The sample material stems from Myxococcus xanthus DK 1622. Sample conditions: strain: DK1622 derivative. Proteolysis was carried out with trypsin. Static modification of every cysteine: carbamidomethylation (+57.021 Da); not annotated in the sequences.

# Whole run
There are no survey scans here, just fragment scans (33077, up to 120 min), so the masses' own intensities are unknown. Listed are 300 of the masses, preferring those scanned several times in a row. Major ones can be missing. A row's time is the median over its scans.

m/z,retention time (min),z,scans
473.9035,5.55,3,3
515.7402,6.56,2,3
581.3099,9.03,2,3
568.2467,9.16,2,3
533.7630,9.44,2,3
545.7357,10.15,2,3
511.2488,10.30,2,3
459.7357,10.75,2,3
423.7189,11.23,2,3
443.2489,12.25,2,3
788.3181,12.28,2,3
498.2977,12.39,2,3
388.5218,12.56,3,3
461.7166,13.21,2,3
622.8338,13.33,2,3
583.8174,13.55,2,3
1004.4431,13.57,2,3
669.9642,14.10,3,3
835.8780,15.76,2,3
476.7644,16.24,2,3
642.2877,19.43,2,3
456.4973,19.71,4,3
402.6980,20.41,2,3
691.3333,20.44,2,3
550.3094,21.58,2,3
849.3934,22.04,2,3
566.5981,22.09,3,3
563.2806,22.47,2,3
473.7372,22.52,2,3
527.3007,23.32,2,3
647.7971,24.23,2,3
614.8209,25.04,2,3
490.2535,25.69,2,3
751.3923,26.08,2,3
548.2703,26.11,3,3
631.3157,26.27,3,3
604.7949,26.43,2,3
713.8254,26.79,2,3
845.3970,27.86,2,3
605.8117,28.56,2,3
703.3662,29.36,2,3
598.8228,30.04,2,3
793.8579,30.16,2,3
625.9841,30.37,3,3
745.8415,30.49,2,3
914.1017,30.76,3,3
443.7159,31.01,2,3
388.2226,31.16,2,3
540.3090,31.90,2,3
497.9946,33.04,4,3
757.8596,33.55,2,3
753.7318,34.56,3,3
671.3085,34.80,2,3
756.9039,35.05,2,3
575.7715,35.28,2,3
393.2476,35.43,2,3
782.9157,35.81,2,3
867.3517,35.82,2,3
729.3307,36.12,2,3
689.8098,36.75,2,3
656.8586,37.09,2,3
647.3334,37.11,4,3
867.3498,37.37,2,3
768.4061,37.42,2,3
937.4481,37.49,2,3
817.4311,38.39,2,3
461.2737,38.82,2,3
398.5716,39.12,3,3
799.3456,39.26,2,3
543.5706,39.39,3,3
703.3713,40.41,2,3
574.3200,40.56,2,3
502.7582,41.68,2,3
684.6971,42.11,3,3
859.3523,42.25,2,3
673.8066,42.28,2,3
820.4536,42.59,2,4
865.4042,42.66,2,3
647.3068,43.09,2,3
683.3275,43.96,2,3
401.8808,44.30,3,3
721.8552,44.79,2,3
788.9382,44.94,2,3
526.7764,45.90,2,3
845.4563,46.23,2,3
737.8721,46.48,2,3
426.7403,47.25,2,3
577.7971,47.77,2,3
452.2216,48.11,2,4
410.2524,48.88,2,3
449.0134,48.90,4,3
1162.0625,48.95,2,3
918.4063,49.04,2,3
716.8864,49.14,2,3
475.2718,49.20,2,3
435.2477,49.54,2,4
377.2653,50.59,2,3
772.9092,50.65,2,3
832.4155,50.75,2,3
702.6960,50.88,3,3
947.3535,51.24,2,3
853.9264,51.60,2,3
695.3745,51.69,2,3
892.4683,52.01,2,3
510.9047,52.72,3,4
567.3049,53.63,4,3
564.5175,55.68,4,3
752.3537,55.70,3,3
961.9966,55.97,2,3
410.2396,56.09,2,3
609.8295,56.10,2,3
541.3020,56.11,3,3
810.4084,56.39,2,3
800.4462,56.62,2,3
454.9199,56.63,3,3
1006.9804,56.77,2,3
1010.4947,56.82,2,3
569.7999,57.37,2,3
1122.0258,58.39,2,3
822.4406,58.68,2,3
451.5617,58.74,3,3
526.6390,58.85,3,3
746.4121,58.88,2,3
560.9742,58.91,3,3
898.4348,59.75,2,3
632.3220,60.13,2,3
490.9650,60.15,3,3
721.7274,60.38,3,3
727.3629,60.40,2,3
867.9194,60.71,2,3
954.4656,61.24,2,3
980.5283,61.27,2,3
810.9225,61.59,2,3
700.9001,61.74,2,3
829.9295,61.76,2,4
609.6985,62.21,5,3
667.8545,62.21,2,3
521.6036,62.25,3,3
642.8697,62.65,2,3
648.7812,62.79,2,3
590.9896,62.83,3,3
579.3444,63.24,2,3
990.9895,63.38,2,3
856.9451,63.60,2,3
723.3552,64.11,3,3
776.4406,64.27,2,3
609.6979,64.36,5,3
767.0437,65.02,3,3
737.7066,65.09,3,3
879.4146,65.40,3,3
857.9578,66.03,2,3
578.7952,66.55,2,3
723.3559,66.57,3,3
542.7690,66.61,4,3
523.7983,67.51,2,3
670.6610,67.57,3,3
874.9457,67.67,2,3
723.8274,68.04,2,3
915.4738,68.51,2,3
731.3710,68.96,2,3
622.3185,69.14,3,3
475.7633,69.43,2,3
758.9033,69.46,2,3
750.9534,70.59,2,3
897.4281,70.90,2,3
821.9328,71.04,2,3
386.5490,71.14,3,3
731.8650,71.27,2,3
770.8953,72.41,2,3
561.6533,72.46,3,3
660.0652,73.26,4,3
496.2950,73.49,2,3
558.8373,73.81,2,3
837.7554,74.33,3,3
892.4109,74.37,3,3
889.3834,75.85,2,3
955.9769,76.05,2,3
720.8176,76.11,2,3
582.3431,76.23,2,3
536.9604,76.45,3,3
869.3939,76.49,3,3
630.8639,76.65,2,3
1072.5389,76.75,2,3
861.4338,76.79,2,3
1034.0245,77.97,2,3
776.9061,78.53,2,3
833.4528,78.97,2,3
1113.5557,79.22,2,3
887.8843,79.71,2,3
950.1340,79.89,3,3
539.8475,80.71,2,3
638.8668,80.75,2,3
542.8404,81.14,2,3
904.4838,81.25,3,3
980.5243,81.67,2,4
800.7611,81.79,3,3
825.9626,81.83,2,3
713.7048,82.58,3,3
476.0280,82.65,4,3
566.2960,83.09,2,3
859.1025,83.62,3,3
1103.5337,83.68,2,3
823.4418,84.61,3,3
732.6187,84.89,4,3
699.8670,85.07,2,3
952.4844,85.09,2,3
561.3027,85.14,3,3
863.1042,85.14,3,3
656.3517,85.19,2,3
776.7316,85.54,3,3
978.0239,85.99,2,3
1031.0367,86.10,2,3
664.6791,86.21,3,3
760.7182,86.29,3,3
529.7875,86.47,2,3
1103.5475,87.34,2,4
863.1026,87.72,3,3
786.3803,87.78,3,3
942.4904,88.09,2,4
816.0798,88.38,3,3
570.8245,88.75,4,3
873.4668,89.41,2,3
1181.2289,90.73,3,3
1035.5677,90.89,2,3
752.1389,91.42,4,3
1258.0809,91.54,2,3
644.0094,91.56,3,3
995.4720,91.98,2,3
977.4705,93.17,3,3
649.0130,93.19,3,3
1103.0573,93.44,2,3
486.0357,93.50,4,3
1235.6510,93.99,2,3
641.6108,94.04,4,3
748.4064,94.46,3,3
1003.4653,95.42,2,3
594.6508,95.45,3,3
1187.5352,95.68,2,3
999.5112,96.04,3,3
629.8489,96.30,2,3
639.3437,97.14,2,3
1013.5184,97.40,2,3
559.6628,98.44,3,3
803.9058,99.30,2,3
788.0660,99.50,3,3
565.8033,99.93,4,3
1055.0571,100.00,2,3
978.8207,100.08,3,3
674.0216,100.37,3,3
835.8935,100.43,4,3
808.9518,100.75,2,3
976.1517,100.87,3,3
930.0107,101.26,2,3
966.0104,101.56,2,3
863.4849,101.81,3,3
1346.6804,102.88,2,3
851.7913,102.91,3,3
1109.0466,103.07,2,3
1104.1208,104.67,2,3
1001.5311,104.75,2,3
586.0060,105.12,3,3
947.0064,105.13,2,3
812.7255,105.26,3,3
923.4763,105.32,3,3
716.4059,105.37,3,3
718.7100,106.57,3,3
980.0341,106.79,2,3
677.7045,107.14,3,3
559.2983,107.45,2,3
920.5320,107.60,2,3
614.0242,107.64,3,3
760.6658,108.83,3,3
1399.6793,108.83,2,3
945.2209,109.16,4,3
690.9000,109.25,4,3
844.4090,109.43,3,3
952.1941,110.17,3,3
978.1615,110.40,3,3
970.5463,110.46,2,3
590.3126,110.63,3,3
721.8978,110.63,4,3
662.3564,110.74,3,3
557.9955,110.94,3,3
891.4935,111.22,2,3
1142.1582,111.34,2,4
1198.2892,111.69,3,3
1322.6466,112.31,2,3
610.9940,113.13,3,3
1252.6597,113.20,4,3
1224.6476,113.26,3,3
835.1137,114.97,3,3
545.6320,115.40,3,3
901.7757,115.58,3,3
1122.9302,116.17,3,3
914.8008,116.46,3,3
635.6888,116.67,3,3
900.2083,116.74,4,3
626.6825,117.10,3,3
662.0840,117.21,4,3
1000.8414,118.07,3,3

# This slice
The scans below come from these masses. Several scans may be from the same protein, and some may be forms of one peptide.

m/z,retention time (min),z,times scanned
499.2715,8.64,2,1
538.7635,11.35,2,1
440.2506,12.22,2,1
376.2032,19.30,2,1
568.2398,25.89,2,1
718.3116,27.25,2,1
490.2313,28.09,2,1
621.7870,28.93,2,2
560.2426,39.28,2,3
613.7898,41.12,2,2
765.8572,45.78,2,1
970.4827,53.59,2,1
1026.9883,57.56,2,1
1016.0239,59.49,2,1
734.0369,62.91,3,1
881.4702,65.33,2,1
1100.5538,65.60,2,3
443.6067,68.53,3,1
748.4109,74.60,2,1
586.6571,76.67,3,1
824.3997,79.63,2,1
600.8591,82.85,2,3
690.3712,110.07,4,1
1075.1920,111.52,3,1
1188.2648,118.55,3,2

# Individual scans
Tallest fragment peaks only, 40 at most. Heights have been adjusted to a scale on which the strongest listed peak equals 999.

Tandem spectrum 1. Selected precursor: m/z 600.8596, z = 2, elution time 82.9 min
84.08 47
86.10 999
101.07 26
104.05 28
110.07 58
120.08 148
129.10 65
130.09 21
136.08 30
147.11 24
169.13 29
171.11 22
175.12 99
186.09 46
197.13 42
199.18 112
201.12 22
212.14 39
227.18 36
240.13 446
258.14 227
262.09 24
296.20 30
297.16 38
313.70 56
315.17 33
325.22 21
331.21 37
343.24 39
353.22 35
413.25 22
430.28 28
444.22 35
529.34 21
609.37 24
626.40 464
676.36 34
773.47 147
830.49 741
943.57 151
Peptide: GSLIGFPVVGVR (high, 99%)
Source protein: Elongation factor G 1 (fusA1, Q1D9P5)
What each peak is: {"86.10": "L/I immonium", "830.49": "y8", "626.40": "y6", "240.13": "b3-H2O", "258.14": "b3", "943.57": "y9", "120.08": "F immonium", "773.47": "y7", "199.18": "int. LI-CO", "175.12": "y1", "313.70": "y6++", "197.13": "int. PV", "331.21": "y3", "227.18": "int. LI", "353.22": "b4-H2O", "296.20": "int. PVV", "169.13": "int. PV-CO", "430.28": "y4", "609.37": "y6-NH3", "201.12": "int. SL", "171.11": "int. IG", "413.25": "y4-NH3", "529.34": "y5"}

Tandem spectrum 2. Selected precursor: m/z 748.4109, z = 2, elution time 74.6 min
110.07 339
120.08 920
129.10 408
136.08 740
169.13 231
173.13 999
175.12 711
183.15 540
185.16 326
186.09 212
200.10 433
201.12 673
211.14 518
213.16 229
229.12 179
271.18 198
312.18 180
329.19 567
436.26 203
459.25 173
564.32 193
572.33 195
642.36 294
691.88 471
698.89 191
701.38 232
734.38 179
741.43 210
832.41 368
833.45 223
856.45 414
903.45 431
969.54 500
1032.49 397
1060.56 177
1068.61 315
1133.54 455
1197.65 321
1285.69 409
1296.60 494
Peptide: GAAVEVLDVAELPGR (high, 99%)
Source protein: PD-(D/E)XK endonuclease-like domain-containing protein (MXAN_2616, Q1D938)
What each peak is: {"175.12": "y1", "329.19": "y3", "969.54": "y9", "200.10": "b3", "856.45": "y8", "1197.65": "y11", "1068.61": "y10", "642.36": "y6", "741.43": "y7"}
Probably co-isolated: TVYTEAMEIFHR (2+), giving b2 201.12, y2 312.18, y3 459.25, y4 572.33, y5 701.38, y6 832.41, y7 903.45, y8 1032.49, y9 1133.54, y10 1296.60

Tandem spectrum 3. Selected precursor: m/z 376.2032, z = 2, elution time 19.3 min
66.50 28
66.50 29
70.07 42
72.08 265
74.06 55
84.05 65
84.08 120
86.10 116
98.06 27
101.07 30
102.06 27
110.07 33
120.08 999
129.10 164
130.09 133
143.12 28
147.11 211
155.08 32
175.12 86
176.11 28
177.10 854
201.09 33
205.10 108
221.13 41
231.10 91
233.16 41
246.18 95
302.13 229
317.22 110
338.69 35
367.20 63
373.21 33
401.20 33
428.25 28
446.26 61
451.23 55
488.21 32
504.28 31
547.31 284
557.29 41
Peptide: GFTEAVK (high, 99%)
Source protein: Elongation factor G 1 (fusA1, Q1D9P5)
What each peak is: {"120.08": "F immonium", "177.10": "a2", "547.31": "y5", "72.08": "V immonium", "302.13": "int. TEA", "147.11": "y1", "129.10": "y1-H2O", "130.09": "y1-NH3", "84.08": "K-NH3 immonium", "317.22": "y3", "205.10": "b2", "246.18": "y2", "231.10": "int. TE", "84.05": "E-H2O immonium", "367.20": "p-H2O++", "446.26": "y4", "74.06": "T immonium", "338.69": "y6-H2O++", "401.20": "int. TEAV", "201.09": "int. EA", "488.21": "b5-H2O", "428.25": "y4-H2O", "102.06": "E immonium"}

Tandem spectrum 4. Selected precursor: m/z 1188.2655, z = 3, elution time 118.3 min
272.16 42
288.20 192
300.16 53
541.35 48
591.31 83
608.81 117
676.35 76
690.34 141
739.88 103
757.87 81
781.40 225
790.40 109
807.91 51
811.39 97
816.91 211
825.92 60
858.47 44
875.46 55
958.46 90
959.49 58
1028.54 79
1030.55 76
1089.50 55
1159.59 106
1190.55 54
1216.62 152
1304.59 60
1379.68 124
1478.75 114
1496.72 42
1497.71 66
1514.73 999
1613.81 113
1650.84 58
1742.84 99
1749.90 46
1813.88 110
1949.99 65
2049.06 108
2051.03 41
Peptide: RGTILSTETAEGYVTAVAEVPLNTMFGYSTDLR (high, 99%)
Source protein: Elongation factor G 1 (fusA1, Q1D9P5)
What each peak is: {"1514.73": "y13", "781.40": "b15-H2O++", "816.91": "b16-H2O++", "288.20": "y2", "1216.62": "b12", "690.34": "b13++", "1379.68": "b13", "608.81": "b12++", "1478.75": "b14", "1613.81": "y14", "1813.88": "y16", "790.40": "b15++", "2049.06": "b20", "1159.59": "b11", "739.88": "b14++", "1742.84": "y15", "811.39": "y7", "958.46": "y8", "591.31": "y5", "757.87": "y13++", "1030.55": "b10", "1497.71": "y13-NH3", "1949.99": "b19", "1304.59": "y11", "825.92": "b16++", "1650.84": "b16", "875.46": "b17++", "1089.50": "y9", "1190.55": "y10", "300.16": "int. VAE", "541.35": "b5", "1749.90": "b17", "858.47": "b8", "272.16": "int. GTI", "1496.72": "y13-H2O"}

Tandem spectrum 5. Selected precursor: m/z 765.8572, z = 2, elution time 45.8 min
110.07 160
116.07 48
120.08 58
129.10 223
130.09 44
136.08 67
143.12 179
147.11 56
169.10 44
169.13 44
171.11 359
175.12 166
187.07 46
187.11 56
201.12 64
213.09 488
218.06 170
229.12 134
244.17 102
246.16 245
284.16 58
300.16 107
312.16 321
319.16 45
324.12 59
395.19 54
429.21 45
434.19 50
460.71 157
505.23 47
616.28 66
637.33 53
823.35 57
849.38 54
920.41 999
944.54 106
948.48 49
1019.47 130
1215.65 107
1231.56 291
Peptide: VAEPDVPGEEFDAR (high, 99%)
Source protein: PD-(D/E)XK endonuclease-like domain-containing protein (MXAN_2616, Q1D938)
What each peak is: {"920.41": "y8", "213.09": "int. PD", "171.11": "b2", "312.16": "int. PDV", "1231.56": "y11", "246.16": "y2", "143.12": "a2", "175.12": "y1", "460.71": "y8++", "1019.47": "y9", "300.16": "b3", "616.28": "y11++", "120.08": "F immonium", "823.35": "y7", "187.07": "int. GE"}

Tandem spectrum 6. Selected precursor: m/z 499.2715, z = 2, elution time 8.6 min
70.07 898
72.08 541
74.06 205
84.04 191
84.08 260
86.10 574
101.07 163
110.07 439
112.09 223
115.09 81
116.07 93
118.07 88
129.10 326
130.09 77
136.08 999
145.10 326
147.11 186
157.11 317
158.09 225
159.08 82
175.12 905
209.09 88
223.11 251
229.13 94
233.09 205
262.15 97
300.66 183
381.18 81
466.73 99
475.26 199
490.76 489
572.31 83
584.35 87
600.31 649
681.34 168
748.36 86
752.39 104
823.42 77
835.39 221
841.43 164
Peptide: RPCPAVAAR (high, 99%)
Source protein: PD-(D/E)XK endonuclease-like domain-containing protein (MXAN_2616, Q1D938)
What each peak is: {"175.12": "y1", "70.07": "P immonium", "72.08": "V immonium", "490.76": "p-NH3++", "157.11": "y1-H2O", "158.09": "y1-NH3", "112.09": "R-NH3 immonium", "681.34": "b6", "841.43": "y8", "752.39": "b7", "229.13": "y2-NH3", "584.35": "y6", "823.42": "b8"}

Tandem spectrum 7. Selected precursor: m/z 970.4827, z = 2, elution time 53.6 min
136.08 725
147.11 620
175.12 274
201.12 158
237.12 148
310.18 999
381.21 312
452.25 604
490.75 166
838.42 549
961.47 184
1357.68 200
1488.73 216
Peptide: YTPVPRNESEALMAAYK (fairly high, 90%)
Source protein: Elongation factor G 1 (fusA1, Q1D9P5)
What each peak is: {"310.18": "y2", "136.08": "Y immonium", "147.11": "y1", "452.25": "y4", "838.42": "y15++", "381.21": "y3", "1488.73": "b13", "1357.68": "b12", "961.47": "p-H2O++", "237.12": "a2"}

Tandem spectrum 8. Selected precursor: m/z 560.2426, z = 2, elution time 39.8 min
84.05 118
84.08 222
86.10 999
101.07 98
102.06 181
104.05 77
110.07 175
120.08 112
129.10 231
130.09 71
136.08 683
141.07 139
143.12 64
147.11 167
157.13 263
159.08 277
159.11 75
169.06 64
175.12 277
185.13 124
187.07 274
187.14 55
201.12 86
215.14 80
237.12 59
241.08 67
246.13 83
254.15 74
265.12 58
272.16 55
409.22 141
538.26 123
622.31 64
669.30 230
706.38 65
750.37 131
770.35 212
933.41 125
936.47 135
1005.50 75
Peptide: GEYTMEFSR (high, 99%)
Source protein: Elongation factor G 1 (fusA1, Q1D9P5)
What each peak is: {"136.08": "Y immonium", "159.08": "a2", "175.12": "y1", "187.07": "b2", "669.30": "y5", "770.35": "y6", "102.06": "E immonium", "409.22": "y3", "933.41": "y7", "538.26": "y4", "84.05": "E-H2O immonium", "120.08": "F immonium", "104.05": "M immonium", "169.06": "b2-H2O"}
Probably co-isolated: ALSVQYFHR (2+), giving b2 185.13, b3 272.16, y4 622.31, y5 750.37, y7 936.47

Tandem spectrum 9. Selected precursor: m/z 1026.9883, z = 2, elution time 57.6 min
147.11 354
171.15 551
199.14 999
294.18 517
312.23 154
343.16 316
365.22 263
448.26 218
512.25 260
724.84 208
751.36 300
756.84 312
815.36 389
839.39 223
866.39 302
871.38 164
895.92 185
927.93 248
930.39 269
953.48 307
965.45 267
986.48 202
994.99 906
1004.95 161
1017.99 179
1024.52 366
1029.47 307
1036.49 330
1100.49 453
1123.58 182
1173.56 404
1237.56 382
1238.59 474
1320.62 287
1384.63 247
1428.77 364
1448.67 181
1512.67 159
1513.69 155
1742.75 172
Peptide: VVINDGAFHAVDSSEM[Oxidation]AFK (high, 99%)
Source protein: Elongation factor G 1 (fusA1, Q1D9P5)
What each peak is: {"199.14": "b2", "994.99": "p-CH4SO++", "171.15": "a2", "294.18": "y2", "1100.49": "y10", "1173.56": "y11-CH4SO", "815.36": "y7", "1237.56": "y11", "1024.52": "b10", "147.11": "y1", "1036.49": "y10-CH4SO", "343.16": "int. IND", "756.84": "y14++", "953.48": "b9", "1029.47": "y9", "866.39": "y8-CH4SO", "751.36": "y7-CH4SO", "1320.62": "y12-CH4SO", "930.39": "y8", "965.45": "y9-CH4SO", "365.22": "y3", "512.25": "y4", "927.93": "y17++", "1384.63": "y12", "448.26": "y4-CH4SO", "724.84": "y14-CH4SO++", "895.92": "y17-CH4SO++", "1123.58": "b11", "1448.67": "y14-CH4SO", "1017.99": "p-H2O++", "871.38": "y16++", "1512.67": "y14", "312.23": "b3"}

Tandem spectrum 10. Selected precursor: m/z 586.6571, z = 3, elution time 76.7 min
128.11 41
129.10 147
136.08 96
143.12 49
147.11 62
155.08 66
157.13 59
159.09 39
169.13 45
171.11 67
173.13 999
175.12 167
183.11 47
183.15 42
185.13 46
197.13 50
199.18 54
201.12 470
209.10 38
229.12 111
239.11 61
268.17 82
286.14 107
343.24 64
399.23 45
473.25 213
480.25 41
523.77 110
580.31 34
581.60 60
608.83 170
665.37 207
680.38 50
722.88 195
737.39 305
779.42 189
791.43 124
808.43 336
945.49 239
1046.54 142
Peptide: SLIDLGLTHAGASYLAR (high, 99%)
Source protein: Tetratricopeptide repeat protein (MXAN_1328, Q1DCN8)
What each peak is: {"173.13": "a2", "201.12": "b2", "808.43": "y8", "737.39": "y7", "945.49": "y9", "473.25": "y9++", "665.37": "y13++", "722.88": "y14++", "779.42": "y15++", "608.83": "y12++", "175.12": "y1", "1046.54": "y10", "229.12": "int. ID", "523.77": "y10++", "286.14": "int. DLG", "136.08": "Y immonium", "171.11": "int. LG", "239.11": "int. TH", "157.13": "int. LA-CO", "680.38": "y6", "143.12": "int. LG-CO", "183.11": "b2-H2O", "185.13": "int. LA", "399.23": "int. IDLG", "209.10": "int. HA", "580.31": "y11++"}

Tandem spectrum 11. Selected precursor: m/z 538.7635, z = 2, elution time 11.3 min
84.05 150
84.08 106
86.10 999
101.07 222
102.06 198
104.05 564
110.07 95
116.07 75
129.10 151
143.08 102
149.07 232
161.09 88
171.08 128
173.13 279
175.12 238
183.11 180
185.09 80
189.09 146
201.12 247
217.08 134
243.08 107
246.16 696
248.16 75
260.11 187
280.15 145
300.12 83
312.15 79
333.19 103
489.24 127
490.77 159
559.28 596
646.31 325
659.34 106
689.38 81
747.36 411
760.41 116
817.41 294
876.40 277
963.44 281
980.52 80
Peptide: LSETSPEASR (high, 99%)
Source protein: Tetratricopeptide repeat protein (MXAN_1328, Q1DCN8)
What each peak is: {"86.10": "L/I immonium", "559.28": "y5", "747.36": "y7", "646.31": "y6", "963.44": "y9", "173.13": "a2", "876.40": "y8", "201.12": "b2", "175.12": "y1", "102.06": "E immonium", "183.11": "b2-H2O", "84.05": "E-H2O immonium", "189.09": "int. TS", "280.15": "y5++", "217.08": "int. SE", "171.08": "int. TS-H2O", "333.19": "y3", "161.09": "int. TS-CO", "185.09": "int. SP", "312.15": "b3-H2O"}

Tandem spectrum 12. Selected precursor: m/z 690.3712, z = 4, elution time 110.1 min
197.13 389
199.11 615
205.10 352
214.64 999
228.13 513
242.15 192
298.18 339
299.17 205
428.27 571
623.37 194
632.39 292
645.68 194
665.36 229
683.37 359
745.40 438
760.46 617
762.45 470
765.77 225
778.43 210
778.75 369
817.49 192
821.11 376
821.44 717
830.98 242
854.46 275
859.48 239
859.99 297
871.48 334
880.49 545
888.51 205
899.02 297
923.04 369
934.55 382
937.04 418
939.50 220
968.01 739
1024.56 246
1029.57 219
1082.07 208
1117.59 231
Peptide: TPVGAVADIGCGHGLLSALLALEDPRR (fairly high, 90%)
Source protein: Methyltransferase family protein (MXAN_5369, Q1D1F4)
What each peak is: {"214.64": "y3++", "968.01": "y18++", "821.44": "y24+++ isotope", "199.11": "b2", "428.27": "y3", "228.13": "int. VGA", "762.45": "y14++", "745.40": "y21+++", "197.13": "int. PV", "821.11": "y24+++", "683.37": "y19+++", "298.18": "b3", "859.99": "y16++ isotope", "1024.56": "y19++", "830.98": "y15++", "859.48": "y16++", "1117.59": "y21++", "939.50": "y17++", "1082.07": "y20++", "299.17": "int. GAVA", "645.68": "y18+++", "242.15": "int. AVA"}

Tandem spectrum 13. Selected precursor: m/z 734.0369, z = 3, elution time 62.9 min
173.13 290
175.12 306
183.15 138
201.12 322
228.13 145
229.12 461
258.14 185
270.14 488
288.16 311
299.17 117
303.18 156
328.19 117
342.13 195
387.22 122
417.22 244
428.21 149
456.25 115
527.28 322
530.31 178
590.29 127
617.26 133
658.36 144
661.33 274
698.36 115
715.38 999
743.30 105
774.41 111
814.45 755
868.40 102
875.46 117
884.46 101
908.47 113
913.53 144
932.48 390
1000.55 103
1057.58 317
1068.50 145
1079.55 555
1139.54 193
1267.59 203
Peptide: VEVQAPEDFQGSVVGQLNQR (high, 99%)
Source protein: Elongation factor G 1 (fusA1, Q1D9P5)
What each peak is: {"715.38": "y6", "814.45": "y7", "229.12": "b2", "201.12": "a2", "527.28": "b5", "1057.58": "y10", "175.12": "y1", "417.22": "y3", "342.13": "int. PED", "530.31": "y4", "303.18": "y2", "428.21": "int. EVQA", "228.13": "int. VQ", "658.36": "y5", "617.26": "int. PEDFQ", "328.19": "b3", "299.17": "int. VQA", "456.25": "b4", "698.36": "y6-NH3", "1000.55": "y9", "868.40": "b8"}

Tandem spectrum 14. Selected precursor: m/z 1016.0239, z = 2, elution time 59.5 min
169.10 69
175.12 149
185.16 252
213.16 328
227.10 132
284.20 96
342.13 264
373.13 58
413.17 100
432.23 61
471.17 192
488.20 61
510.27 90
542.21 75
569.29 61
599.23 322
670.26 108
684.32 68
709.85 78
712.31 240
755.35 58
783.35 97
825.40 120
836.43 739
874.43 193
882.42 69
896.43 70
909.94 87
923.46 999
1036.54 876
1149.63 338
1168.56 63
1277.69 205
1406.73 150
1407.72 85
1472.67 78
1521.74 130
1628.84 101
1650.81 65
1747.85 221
Peptide: IVAPEDEQILSPTQTAYR (high, 99%)
Source protein: Tetratricopeptide repeat protein (MXAN_1328, Q1DCN8)
What each peak is: {"923.46": "y8", "1036.54": "y9", "836.43": "y7", "1149.63": "y10", "213.16": "b2", "599.23": "int. PEDEQ", "342.13": "int. PED", "185.16": "a2", "712.31": "int. PEDEQI", "1747.85": "y15", "1277.69": "y11", "874.43": "y15++", "471.17": "int. PEDE", "1406.73": "y12", "175.12": "y1", "227.10": "int. PE", "1521.74": "y13", "413.17": "int. APED", "284.20": "b3", "510.27": "y4", "909.94": "y16++", "169.10": "int. AP", "882.42": "b8", "1650.81": "y14", "373.13": "int. DEQ"}

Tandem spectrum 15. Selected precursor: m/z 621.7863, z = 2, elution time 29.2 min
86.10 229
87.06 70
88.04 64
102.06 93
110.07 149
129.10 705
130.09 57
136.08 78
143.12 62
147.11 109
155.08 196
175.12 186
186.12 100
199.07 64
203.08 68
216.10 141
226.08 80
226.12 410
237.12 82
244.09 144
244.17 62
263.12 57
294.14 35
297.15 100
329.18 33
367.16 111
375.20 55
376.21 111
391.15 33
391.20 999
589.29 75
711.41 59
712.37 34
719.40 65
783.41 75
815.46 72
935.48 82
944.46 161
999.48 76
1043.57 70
Peptide: NESEALM[Oxidation]AAYK (fairly high, 90%)
Source protein: Elongation factor G 1 (fusA1, Q1D9P5)
What each peak is: {"129.10": "y1-H2O", "86.10": "L/I immonium", "244.09": "b2", "216.10": "a2", "147.11": "y1", "102.06": "E immonium", "935.48": "y9-CH4SO", "226.08": "b2-H2O", "136.08": "Y immonium", "999.48": "y9", "783.41": "y7", "87.06": "a1", "130.09": "y1-NH3", "712.37": "y6"}

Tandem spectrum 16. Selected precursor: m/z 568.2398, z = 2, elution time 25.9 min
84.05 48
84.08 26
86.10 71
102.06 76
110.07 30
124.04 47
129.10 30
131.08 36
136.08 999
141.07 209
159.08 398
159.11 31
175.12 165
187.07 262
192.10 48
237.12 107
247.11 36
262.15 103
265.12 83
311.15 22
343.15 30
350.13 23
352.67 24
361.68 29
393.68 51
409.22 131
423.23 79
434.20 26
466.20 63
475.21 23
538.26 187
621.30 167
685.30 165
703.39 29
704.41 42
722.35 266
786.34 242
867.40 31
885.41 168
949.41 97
Against scan 8, the neutral mass is about 15.99 Da heavier. Recurring here: that scan's b2, y1, y3 and y4. Moved by the same mass: that scan's y5 to 685.30, y6 to 786.34, y7 to 949.41.
Peptide: GEYTM[Oxidation]EFSR (high, 99%)
Source protein: Elongation factor G 1 (fusA1, Q1D9P5)
What each peak is: {"136.08": "Y immonium", "159.08": "a2", "722.35": "y6-CH4SO", "187.07": "b2", "786.34": "y6", "538.26": "y4", "885.41": "y7-CH4SO", "621.30": "y5-CH4SO", "175.12": "y1", "685.30": "y5", "409.22": "y3", "237.12": "int. YT-CO", "262.15": "y2", "949.41": "y7", "265.12": "int. YT", "102.06": "E immonium", "466.20": "y7-H2O++", "393.68": "y6++", "84.05": "E-H2O immonium", "247.11": "int. YT-H2O", "343.15": "y5++", "361.68": "y6-CH4SO++", "350.13": "b3", "475.21": "y7++", "311.15": "y5-CH4SO++"}

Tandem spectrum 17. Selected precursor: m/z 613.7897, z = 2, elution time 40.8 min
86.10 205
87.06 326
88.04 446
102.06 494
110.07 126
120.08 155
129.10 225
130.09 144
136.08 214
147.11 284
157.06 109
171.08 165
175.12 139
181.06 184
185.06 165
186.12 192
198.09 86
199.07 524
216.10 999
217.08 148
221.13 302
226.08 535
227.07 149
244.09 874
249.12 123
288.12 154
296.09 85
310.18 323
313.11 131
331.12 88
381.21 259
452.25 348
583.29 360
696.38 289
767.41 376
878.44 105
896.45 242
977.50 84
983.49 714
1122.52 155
Against scan 15, this peptide measures about 15.99 Da lighter. Recurring here: scan 15's b2 and y1. Shifted by that mass: scan 15's y6 to 696.38, y7 to 767.41, y9 to 983.49.
Peptide: NESEALMAAYK (high, 99%)
Source protein: Elongation factor G 1 (fusA1, Q1D9P5)
What each peak is: {"216.10": "a2", "244.09": "b2", "983.49": "y9", "226.08": "b2-H2O", "199.07": "int. ES-H2O", "102.06": "E immonium", "767.41": "y7", "583.29": "y5", "452.25": "y4", "87.06": "a1", "310.18": "y2", "696.38": "y6", "147.11": "y1", "381.21": "y3", "896.45": "y8", "129.10": "y1-H2O", "136.08": "Y immonium", "86.10": "L/I immonium", "288.12": "int. SEA", "227.07": "b2-NH3", "217.08": "int. ES", "130.09": "y1-NH3", "313.11": "b3-H2O", "878.44": "y8-H2O", "331.12": "b3"}

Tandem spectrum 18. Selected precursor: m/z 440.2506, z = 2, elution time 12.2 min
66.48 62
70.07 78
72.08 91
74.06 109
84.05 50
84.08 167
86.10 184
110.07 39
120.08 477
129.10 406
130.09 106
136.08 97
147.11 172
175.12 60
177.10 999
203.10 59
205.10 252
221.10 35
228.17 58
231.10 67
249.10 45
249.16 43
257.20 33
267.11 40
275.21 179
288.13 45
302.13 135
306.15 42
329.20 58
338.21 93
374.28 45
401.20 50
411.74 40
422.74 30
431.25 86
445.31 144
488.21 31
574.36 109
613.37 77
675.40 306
Against scan 3, this peptide measures about 128.09 Da heavier. Shared peaks include scan 3's b2 and y1. Moved by the same mass: scan 3's y2 to 374.28 (y3 here), y3 to 445.31 (y4 here), y4 to 574.36 (y5 here), y5 to 675.40 (y6 here).
Peptide: GFTEAVKK (high, 99%)
Source protein: Elongation factor G 1 (fusA1, Q1D9P5)
What each peak is: {"177.10": "a2", "120.08": "F immonium", "129.10": "y1-H2O", "675.40": "y6", "205.10": "b2", "275.21": "y2", "147.11": "y1", "84.08": "K-NH3 immonium", "445.31": "y4", "302.13": "int. TEA", "574.36": "y5", "74.06": "T immonium", "130.09": "y1-NH3", "338.21": "y6++", "72.08": "V immonium", "431.25": "p-H2O++", "231.10": "int. TE", "203.10": "int. TE-CO", "329.20": "y6-H2O++", "228.17": "int. VK", "84.05": "E-H2O immonium", "401.20": "int. TEAV", "374.28": "y3", "288.13": "b3-H2O", "306.15": "b3", "411.74": "y7++", "257.20": "y2-H2O", "488.21": "b5-H2O"}

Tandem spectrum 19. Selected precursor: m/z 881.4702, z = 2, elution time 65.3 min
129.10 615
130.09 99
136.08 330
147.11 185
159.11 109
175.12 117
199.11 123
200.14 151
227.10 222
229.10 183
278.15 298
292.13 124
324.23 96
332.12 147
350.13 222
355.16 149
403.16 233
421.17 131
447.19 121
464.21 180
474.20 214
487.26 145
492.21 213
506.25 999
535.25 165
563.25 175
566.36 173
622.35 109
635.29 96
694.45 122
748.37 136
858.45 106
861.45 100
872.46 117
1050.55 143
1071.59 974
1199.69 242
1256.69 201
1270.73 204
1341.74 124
Peptide: EGYAAAKPIILEPMMK (high, 99%)
Source protein: Elongation factor G 1 (fusA1, Q1D9P5)
What each peak is: {"506.25": "y4", "1071.59": "y9", "129.10": "y1-H2O", "136.08": "Y immonium", "278.15": "y2", "1199.69": "y10", "403.16": "b4-H2O", "350.13": "b3", "227.10": "int. EP", "474.20": "b5-H2O", "492.21": "b5", "1270.73": "y11", "1256.69": "b12", "147.11": "y1", "229.10": "int. PM", "464.21": "a5", "563.25": "b6", "566.36": "int. PIILE", "535.25": "a6", "200.14": "int. AK", "332.12": "b3-H2O", "748.37": "y6", "421.17": "b4", "292.13": "int. GYA", "199.11": "int. EP-CO", "872.46": "p-H2O++", "861.45": "y7", "130.09": "y1-NH3", "324.23": "int. PII", "635.29": "y5"}

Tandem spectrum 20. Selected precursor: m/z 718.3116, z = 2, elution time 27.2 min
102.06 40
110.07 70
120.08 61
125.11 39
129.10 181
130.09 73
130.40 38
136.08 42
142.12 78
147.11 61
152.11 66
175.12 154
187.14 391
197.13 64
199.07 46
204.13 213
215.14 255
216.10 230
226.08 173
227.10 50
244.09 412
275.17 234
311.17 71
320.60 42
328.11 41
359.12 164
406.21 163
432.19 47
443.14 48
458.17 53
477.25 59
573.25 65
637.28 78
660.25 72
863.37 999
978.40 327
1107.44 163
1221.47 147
Peptide: LTNEDPECAMAGK (high, 99%)
Source protein: Uncharacterized protein stkORF673 (stkORF673, P96552)
What each peak is: {"863.37": "y8", "244.09": "int. NE", "187.14": "a2", "978.40": "y9", "215.14": "b2", "275.17": "y3", "216.10": "int. TN", "204.13": "y2", "129.10": "y1-H2O", "226.08": "int. NE-H2O", "359.12": "int. NED", "1107.44": "y10", "406.21": "y4", "637.28": "y6", "130.09": "y1-NH3", "660.25": "int. PECAMA", "311.17": "b3-H2O", "573.25": "b5", "197.13": "b2-H2O", "147.11": "y1", "477.25": "y5", "458.17": "int. PECA", "227.10": "int. PE", "432.19": "y8++", "102.06": "E immonium"}

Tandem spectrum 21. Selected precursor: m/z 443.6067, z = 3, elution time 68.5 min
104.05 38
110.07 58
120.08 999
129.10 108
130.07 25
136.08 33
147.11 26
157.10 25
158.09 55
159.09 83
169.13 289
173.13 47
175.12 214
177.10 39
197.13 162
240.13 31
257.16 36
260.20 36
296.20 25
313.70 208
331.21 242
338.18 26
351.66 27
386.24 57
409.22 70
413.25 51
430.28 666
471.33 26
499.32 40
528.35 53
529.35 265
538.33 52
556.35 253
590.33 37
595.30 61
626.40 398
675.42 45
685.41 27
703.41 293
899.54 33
Against scan 1, the neutral mass is about 128.09 Da heavier. Shared peaks include that scan's y1, y3, y4, y5, y6 and y6++. Shifted by that mass: that scan's b3 to 386.24 (b4 here).
Peptide: KGSLIGFPVVGVR (high, 99%)
Source protein: Elongation factor G 1 (fusA1, Q1D9P5)
What each peak is: {"120.08": "F immonium", "430.28": "y4", "626.40": "y6", "703.41": "b7", "169.13": "int. PV-CO", "529.35": "y5", "556.35": "b6", "331.21": "y3", "175.12": "y1", "313.70": "y6++", "197.13": "int. PV", "129.10": "int. VG-CO", "386.24": "b4", "158.09": "y1-NH3", "528.35": "a6", "538.33": "b6-H2O", "413.25": "y4-NH3", "675.42": "a7", "499.32": "b5", "257.16": "y2-NH3", "899.54": "b9", "685.41": "b7-H2O", "471.33": "a5", "296.20": "int. PVV", "157.10": "int. VG"}

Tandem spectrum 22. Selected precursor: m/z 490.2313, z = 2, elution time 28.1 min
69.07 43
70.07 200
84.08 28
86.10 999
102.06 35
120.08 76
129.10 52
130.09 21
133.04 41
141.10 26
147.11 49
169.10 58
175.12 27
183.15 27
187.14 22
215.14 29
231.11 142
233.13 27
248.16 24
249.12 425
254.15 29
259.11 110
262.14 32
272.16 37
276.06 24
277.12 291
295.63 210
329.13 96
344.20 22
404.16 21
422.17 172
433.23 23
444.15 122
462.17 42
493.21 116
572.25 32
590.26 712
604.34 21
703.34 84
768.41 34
Peptide: EFIPACDK (high, 99%)
Source protein: Elongation factor G 1 (fusA1, Q1D9P5)
What each peak is: {"86.10": "L/I immonium", "590.26": "y5", "249.12": "a2", "277.12": "b2", "295.63": "y5++", "70.07": "P immonium", "422.17": "y3", "444.15": "int. PACD", "493.21": "y4", "259.11": "b2-H2O", "329.13": "int. PAC", "703.34": "y6", "120.08": "F immonium", "169.10": "int. PA", "129.10": "y1-H2O", "147.11": "y1", "133.04": "C(cam) immonium", "102.06": "a1", "572.25": "y5-H2O", "262.14": "y2", "84.08": "K-NH3 immonium", "141.10": "int. PA-CO", "276.06": "int. CD", "130.09": "y1-NH3", "404.16": "y3-H2O"}

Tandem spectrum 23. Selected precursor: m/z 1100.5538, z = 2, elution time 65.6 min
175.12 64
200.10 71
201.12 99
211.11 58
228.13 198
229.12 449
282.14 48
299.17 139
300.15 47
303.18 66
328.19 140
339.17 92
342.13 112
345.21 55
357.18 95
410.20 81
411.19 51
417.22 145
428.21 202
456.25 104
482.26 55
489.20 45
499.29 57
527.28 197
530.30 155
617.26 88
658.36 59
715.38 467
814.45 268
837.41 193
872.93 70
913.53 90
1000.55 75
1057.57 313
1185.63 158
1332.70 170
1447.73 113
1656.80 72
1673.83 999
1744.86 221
Same neutral mass as scan 13, at another charge, but 3 min later. Shared peaks include scan 13's y2, y3, y4, y5, y6, y7, y9 and y10.
Peptide: VEVQAPEDFQGSVVGQLNQR (high, 99%)
Source protein: Elongation factor G 1 (fusA1, Q1D9P5)
What each peak is: {"1673.83": "y15", "715.38": "y6", "229.12": "b2", "1057.57": "y10", "814.45": "y7", "1744.86": "y16", "428.21": "int. EVQA", "228.13": "int. VQ", "527.28": "b5", "837.41": "y15++", "1332.70": "y12", "1185.63": "y11", "530.30": "y4", "417.22": "y3", "328.19": "b3", "299.17": "int. VQA", "1447.73": "y13", "342.13": "int. PED", "456.25": "b4", "201.12": "a2", "357.18": "int. EVQ", "339.17": "int. EVQ-H2O", "913.53": "y8", "617.26": "int. PEDFQ", "1000.55": "y9", "1656.80": "y15-NH3", "200.10": "int. QA", "872.93": "y16++", "303.18": "y2", "175.12": "y1", "658.36": "y5", "211.11": "b2-H2O", "499.29": "a5", "489.20": "int. PEDF"}

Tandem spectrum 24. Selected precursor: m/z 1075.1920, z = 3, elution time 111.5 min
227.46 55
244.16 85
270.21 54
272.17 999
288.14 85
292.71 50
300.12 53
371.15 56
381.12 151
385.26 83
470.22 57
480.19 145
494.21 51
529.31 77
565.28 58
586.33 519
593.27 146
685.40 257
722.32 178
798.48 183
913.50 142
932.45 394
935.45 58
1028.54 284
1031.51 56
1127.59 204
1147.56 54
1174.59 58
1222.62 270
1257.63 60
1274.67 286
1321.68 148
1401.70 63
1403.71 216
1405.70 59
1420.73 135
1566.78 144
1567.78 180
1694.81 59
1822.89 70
Peptide: VCGYIEPLPSDAVQQYEFVDDIVGGSIPR (high, 99%)
Source protein: Elongation factor G 1 (fusA1, Q1D9P5)
What each peak is: {"272.17": "y2", "586.33": "y6", "932.45": "b8", "1274.67": "y12", "1028.54": "y10", "685.40": "y7", "1403.71": "y13", "1127.59": "y11", "798.48": "y8", "1567.78": "y14 isotope", "722.32": "b6", "381.12": "int. CGY", "593.27": "b5", "480.19": "b4", "1566.78": "y14", "913.50": "y9", "385.26": "y3", "529.31": "y5", "1822.89": "y16", "1401.70": "b13", "1257.63": "y12-NH3", "1694.81": "y15", "565.28": "a5", "470.22": "int. PSDAV", "371.15": "int. PSDA", "300.12": "int. PSD", "494.21": "int. CGYI"}

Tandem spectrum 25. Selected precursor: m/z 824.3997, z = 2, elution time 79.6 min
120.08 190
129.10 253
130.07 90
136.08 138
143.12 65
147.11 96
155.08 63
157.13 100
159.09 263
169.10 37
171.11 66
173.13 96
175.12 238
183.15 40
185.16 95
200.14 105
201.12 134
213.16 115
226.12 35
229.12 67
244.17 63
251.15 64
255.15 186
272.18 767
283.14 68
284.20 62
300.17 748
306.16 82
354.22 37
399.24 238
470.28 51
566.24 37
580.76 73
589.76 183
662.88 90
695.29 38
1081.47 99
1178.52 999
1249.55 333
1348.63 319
Peptide: WLVAPGTVEEMEMR (high, 99%)
Source protein: Molybdopterin biosynthesis protein (MXAN_4066, Q1D529)
What each peak is: {"1178.52": "y10", "272.18": "a2", "300.17": "b2", "1249.55": "y11", "1348.63": "y12", "159.09": "W immonium", "175.12": "y1", "399.24": "b3", "589.76": "y10++", "201.12": "int. TV", "213.16": "int. LV", "1081.47": "y9", "173.13": "int. TV-CO", "185.16": "int. LV-CO", "306.16": "y2", "580.76": "y10-H2O++", "229.12": "int. VE", "171.11": "int. VA", "143.12": "int. VA-CO", "155.08": "int. PG", "284.20": "int. LVA", "470.28": "b4", "695.29": "y5", "566.24": "y4", "169.10": "int. AP", "226.12": "int. APG"}

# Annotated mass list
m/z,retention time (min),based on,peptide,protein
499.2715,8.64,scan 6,RPCPAVAAR,PD-(D/E)XK endonuclease-like domain-containing protein (Q1D938)
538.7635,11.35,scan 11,LSETSPEASR,Tetratricopeptide repeat protein (Q1DCN8)
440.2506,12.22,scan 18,GFTEAVKK,fusA1
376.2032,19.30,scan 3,GFTEAVK,fusA1
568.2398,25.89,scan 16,GEYTM[Oxidation]EFSR,fusA1
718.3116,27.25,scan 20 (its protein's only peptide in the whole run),LTNEDPECAMAGK,stkORF673 (rests on one peptide)
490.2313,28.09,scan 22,EFIPACDK,fusA1
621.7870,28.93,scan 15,NESEALM[Oxidation]AAYK,fusA1
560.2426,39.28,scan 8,GEYTMEFSR,fusA1
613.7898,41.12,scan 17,NESEALMAAYK,fusA1
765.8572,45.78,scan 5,VAEPDVPGEEFDAR,PD-(D/E)XK endonuclease-like domain-containing protein (Q1D938)
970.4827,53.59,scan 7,YTPVPRNESEALMAAYK,fusA1
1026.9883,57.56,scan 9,VVINDGAFHAVDSSEM[Oxidation]AFK,fusA1
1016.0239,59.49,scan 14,IVAPEDEQILSPTQTAYR,Tetratricopeptide repeat protein (Q1DCN8)
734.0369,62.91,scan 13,VEVQAPEDFQGSVVGQLNQR,fusA1
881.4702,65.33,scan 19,EGYAAAKPIILEPMMK,fusA1
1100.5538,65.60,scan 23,VEVQAPEDFQGSVVGQLNQR,fusA1
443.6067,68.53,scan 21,KGSLIGFPVVGVR,fusA1
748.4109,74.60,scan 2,GAAVEVLDVAELPGR,PD-(D/E)XK endonuclease-like domain-containing protein (Q1D938)
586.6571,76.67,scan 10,SLIDLGLTHAGASYLAR,Tetratricopeptide repeat protein (Q1DCN8)
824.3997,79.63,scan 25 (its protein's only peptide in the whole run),WLVAPGTVEEMEMR,Molybdopterin biosynthesis protein (Q1D529) (rests on one peptide)
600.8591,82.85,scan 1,GSLIGFPVVGVR,fusA1
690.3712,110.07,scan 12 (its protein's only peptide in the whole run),TPVGAVADIGCGHGLLSALLALEDPRR,Methyltransferase family protein (Q1D1F4) (rests on one peptide)
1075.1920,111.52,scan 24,VCGYIEPLPSDAVQQYEFVDDIVGGSIPR,fusA1
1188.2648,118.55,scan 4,RGTILSTETAEGYVTAVAEVPLNTMFGYSTDLR,fusA1

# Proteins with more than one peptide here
- Scans 1, 3, 4, 7, 8, 9, 13, 15, 16, 17, 18, 19, 21, 22, 23 and 24: 13 peptides of Elongation factor G 1 (fusA1, Q1D9P5). These scans cover residues 509-584, 593-661 and 668-693 of its 704 residues.
- Scans 2, 5 and 6: 3 peptides of PD-(D/E)XK endonuclease-like domain-containing protein (MXAN_2616, Q1D938). These scans cover residues 56-64, 552-566 and 803-816 of its 1079 residues.
- Scans 10, 11 and 14: 3 peptides of Tetratricopeptide repeat protein (MXAN_1328, Q1DCN8). These scans cover residues 133-149, 225-234 and 495-512 of its 538 residues.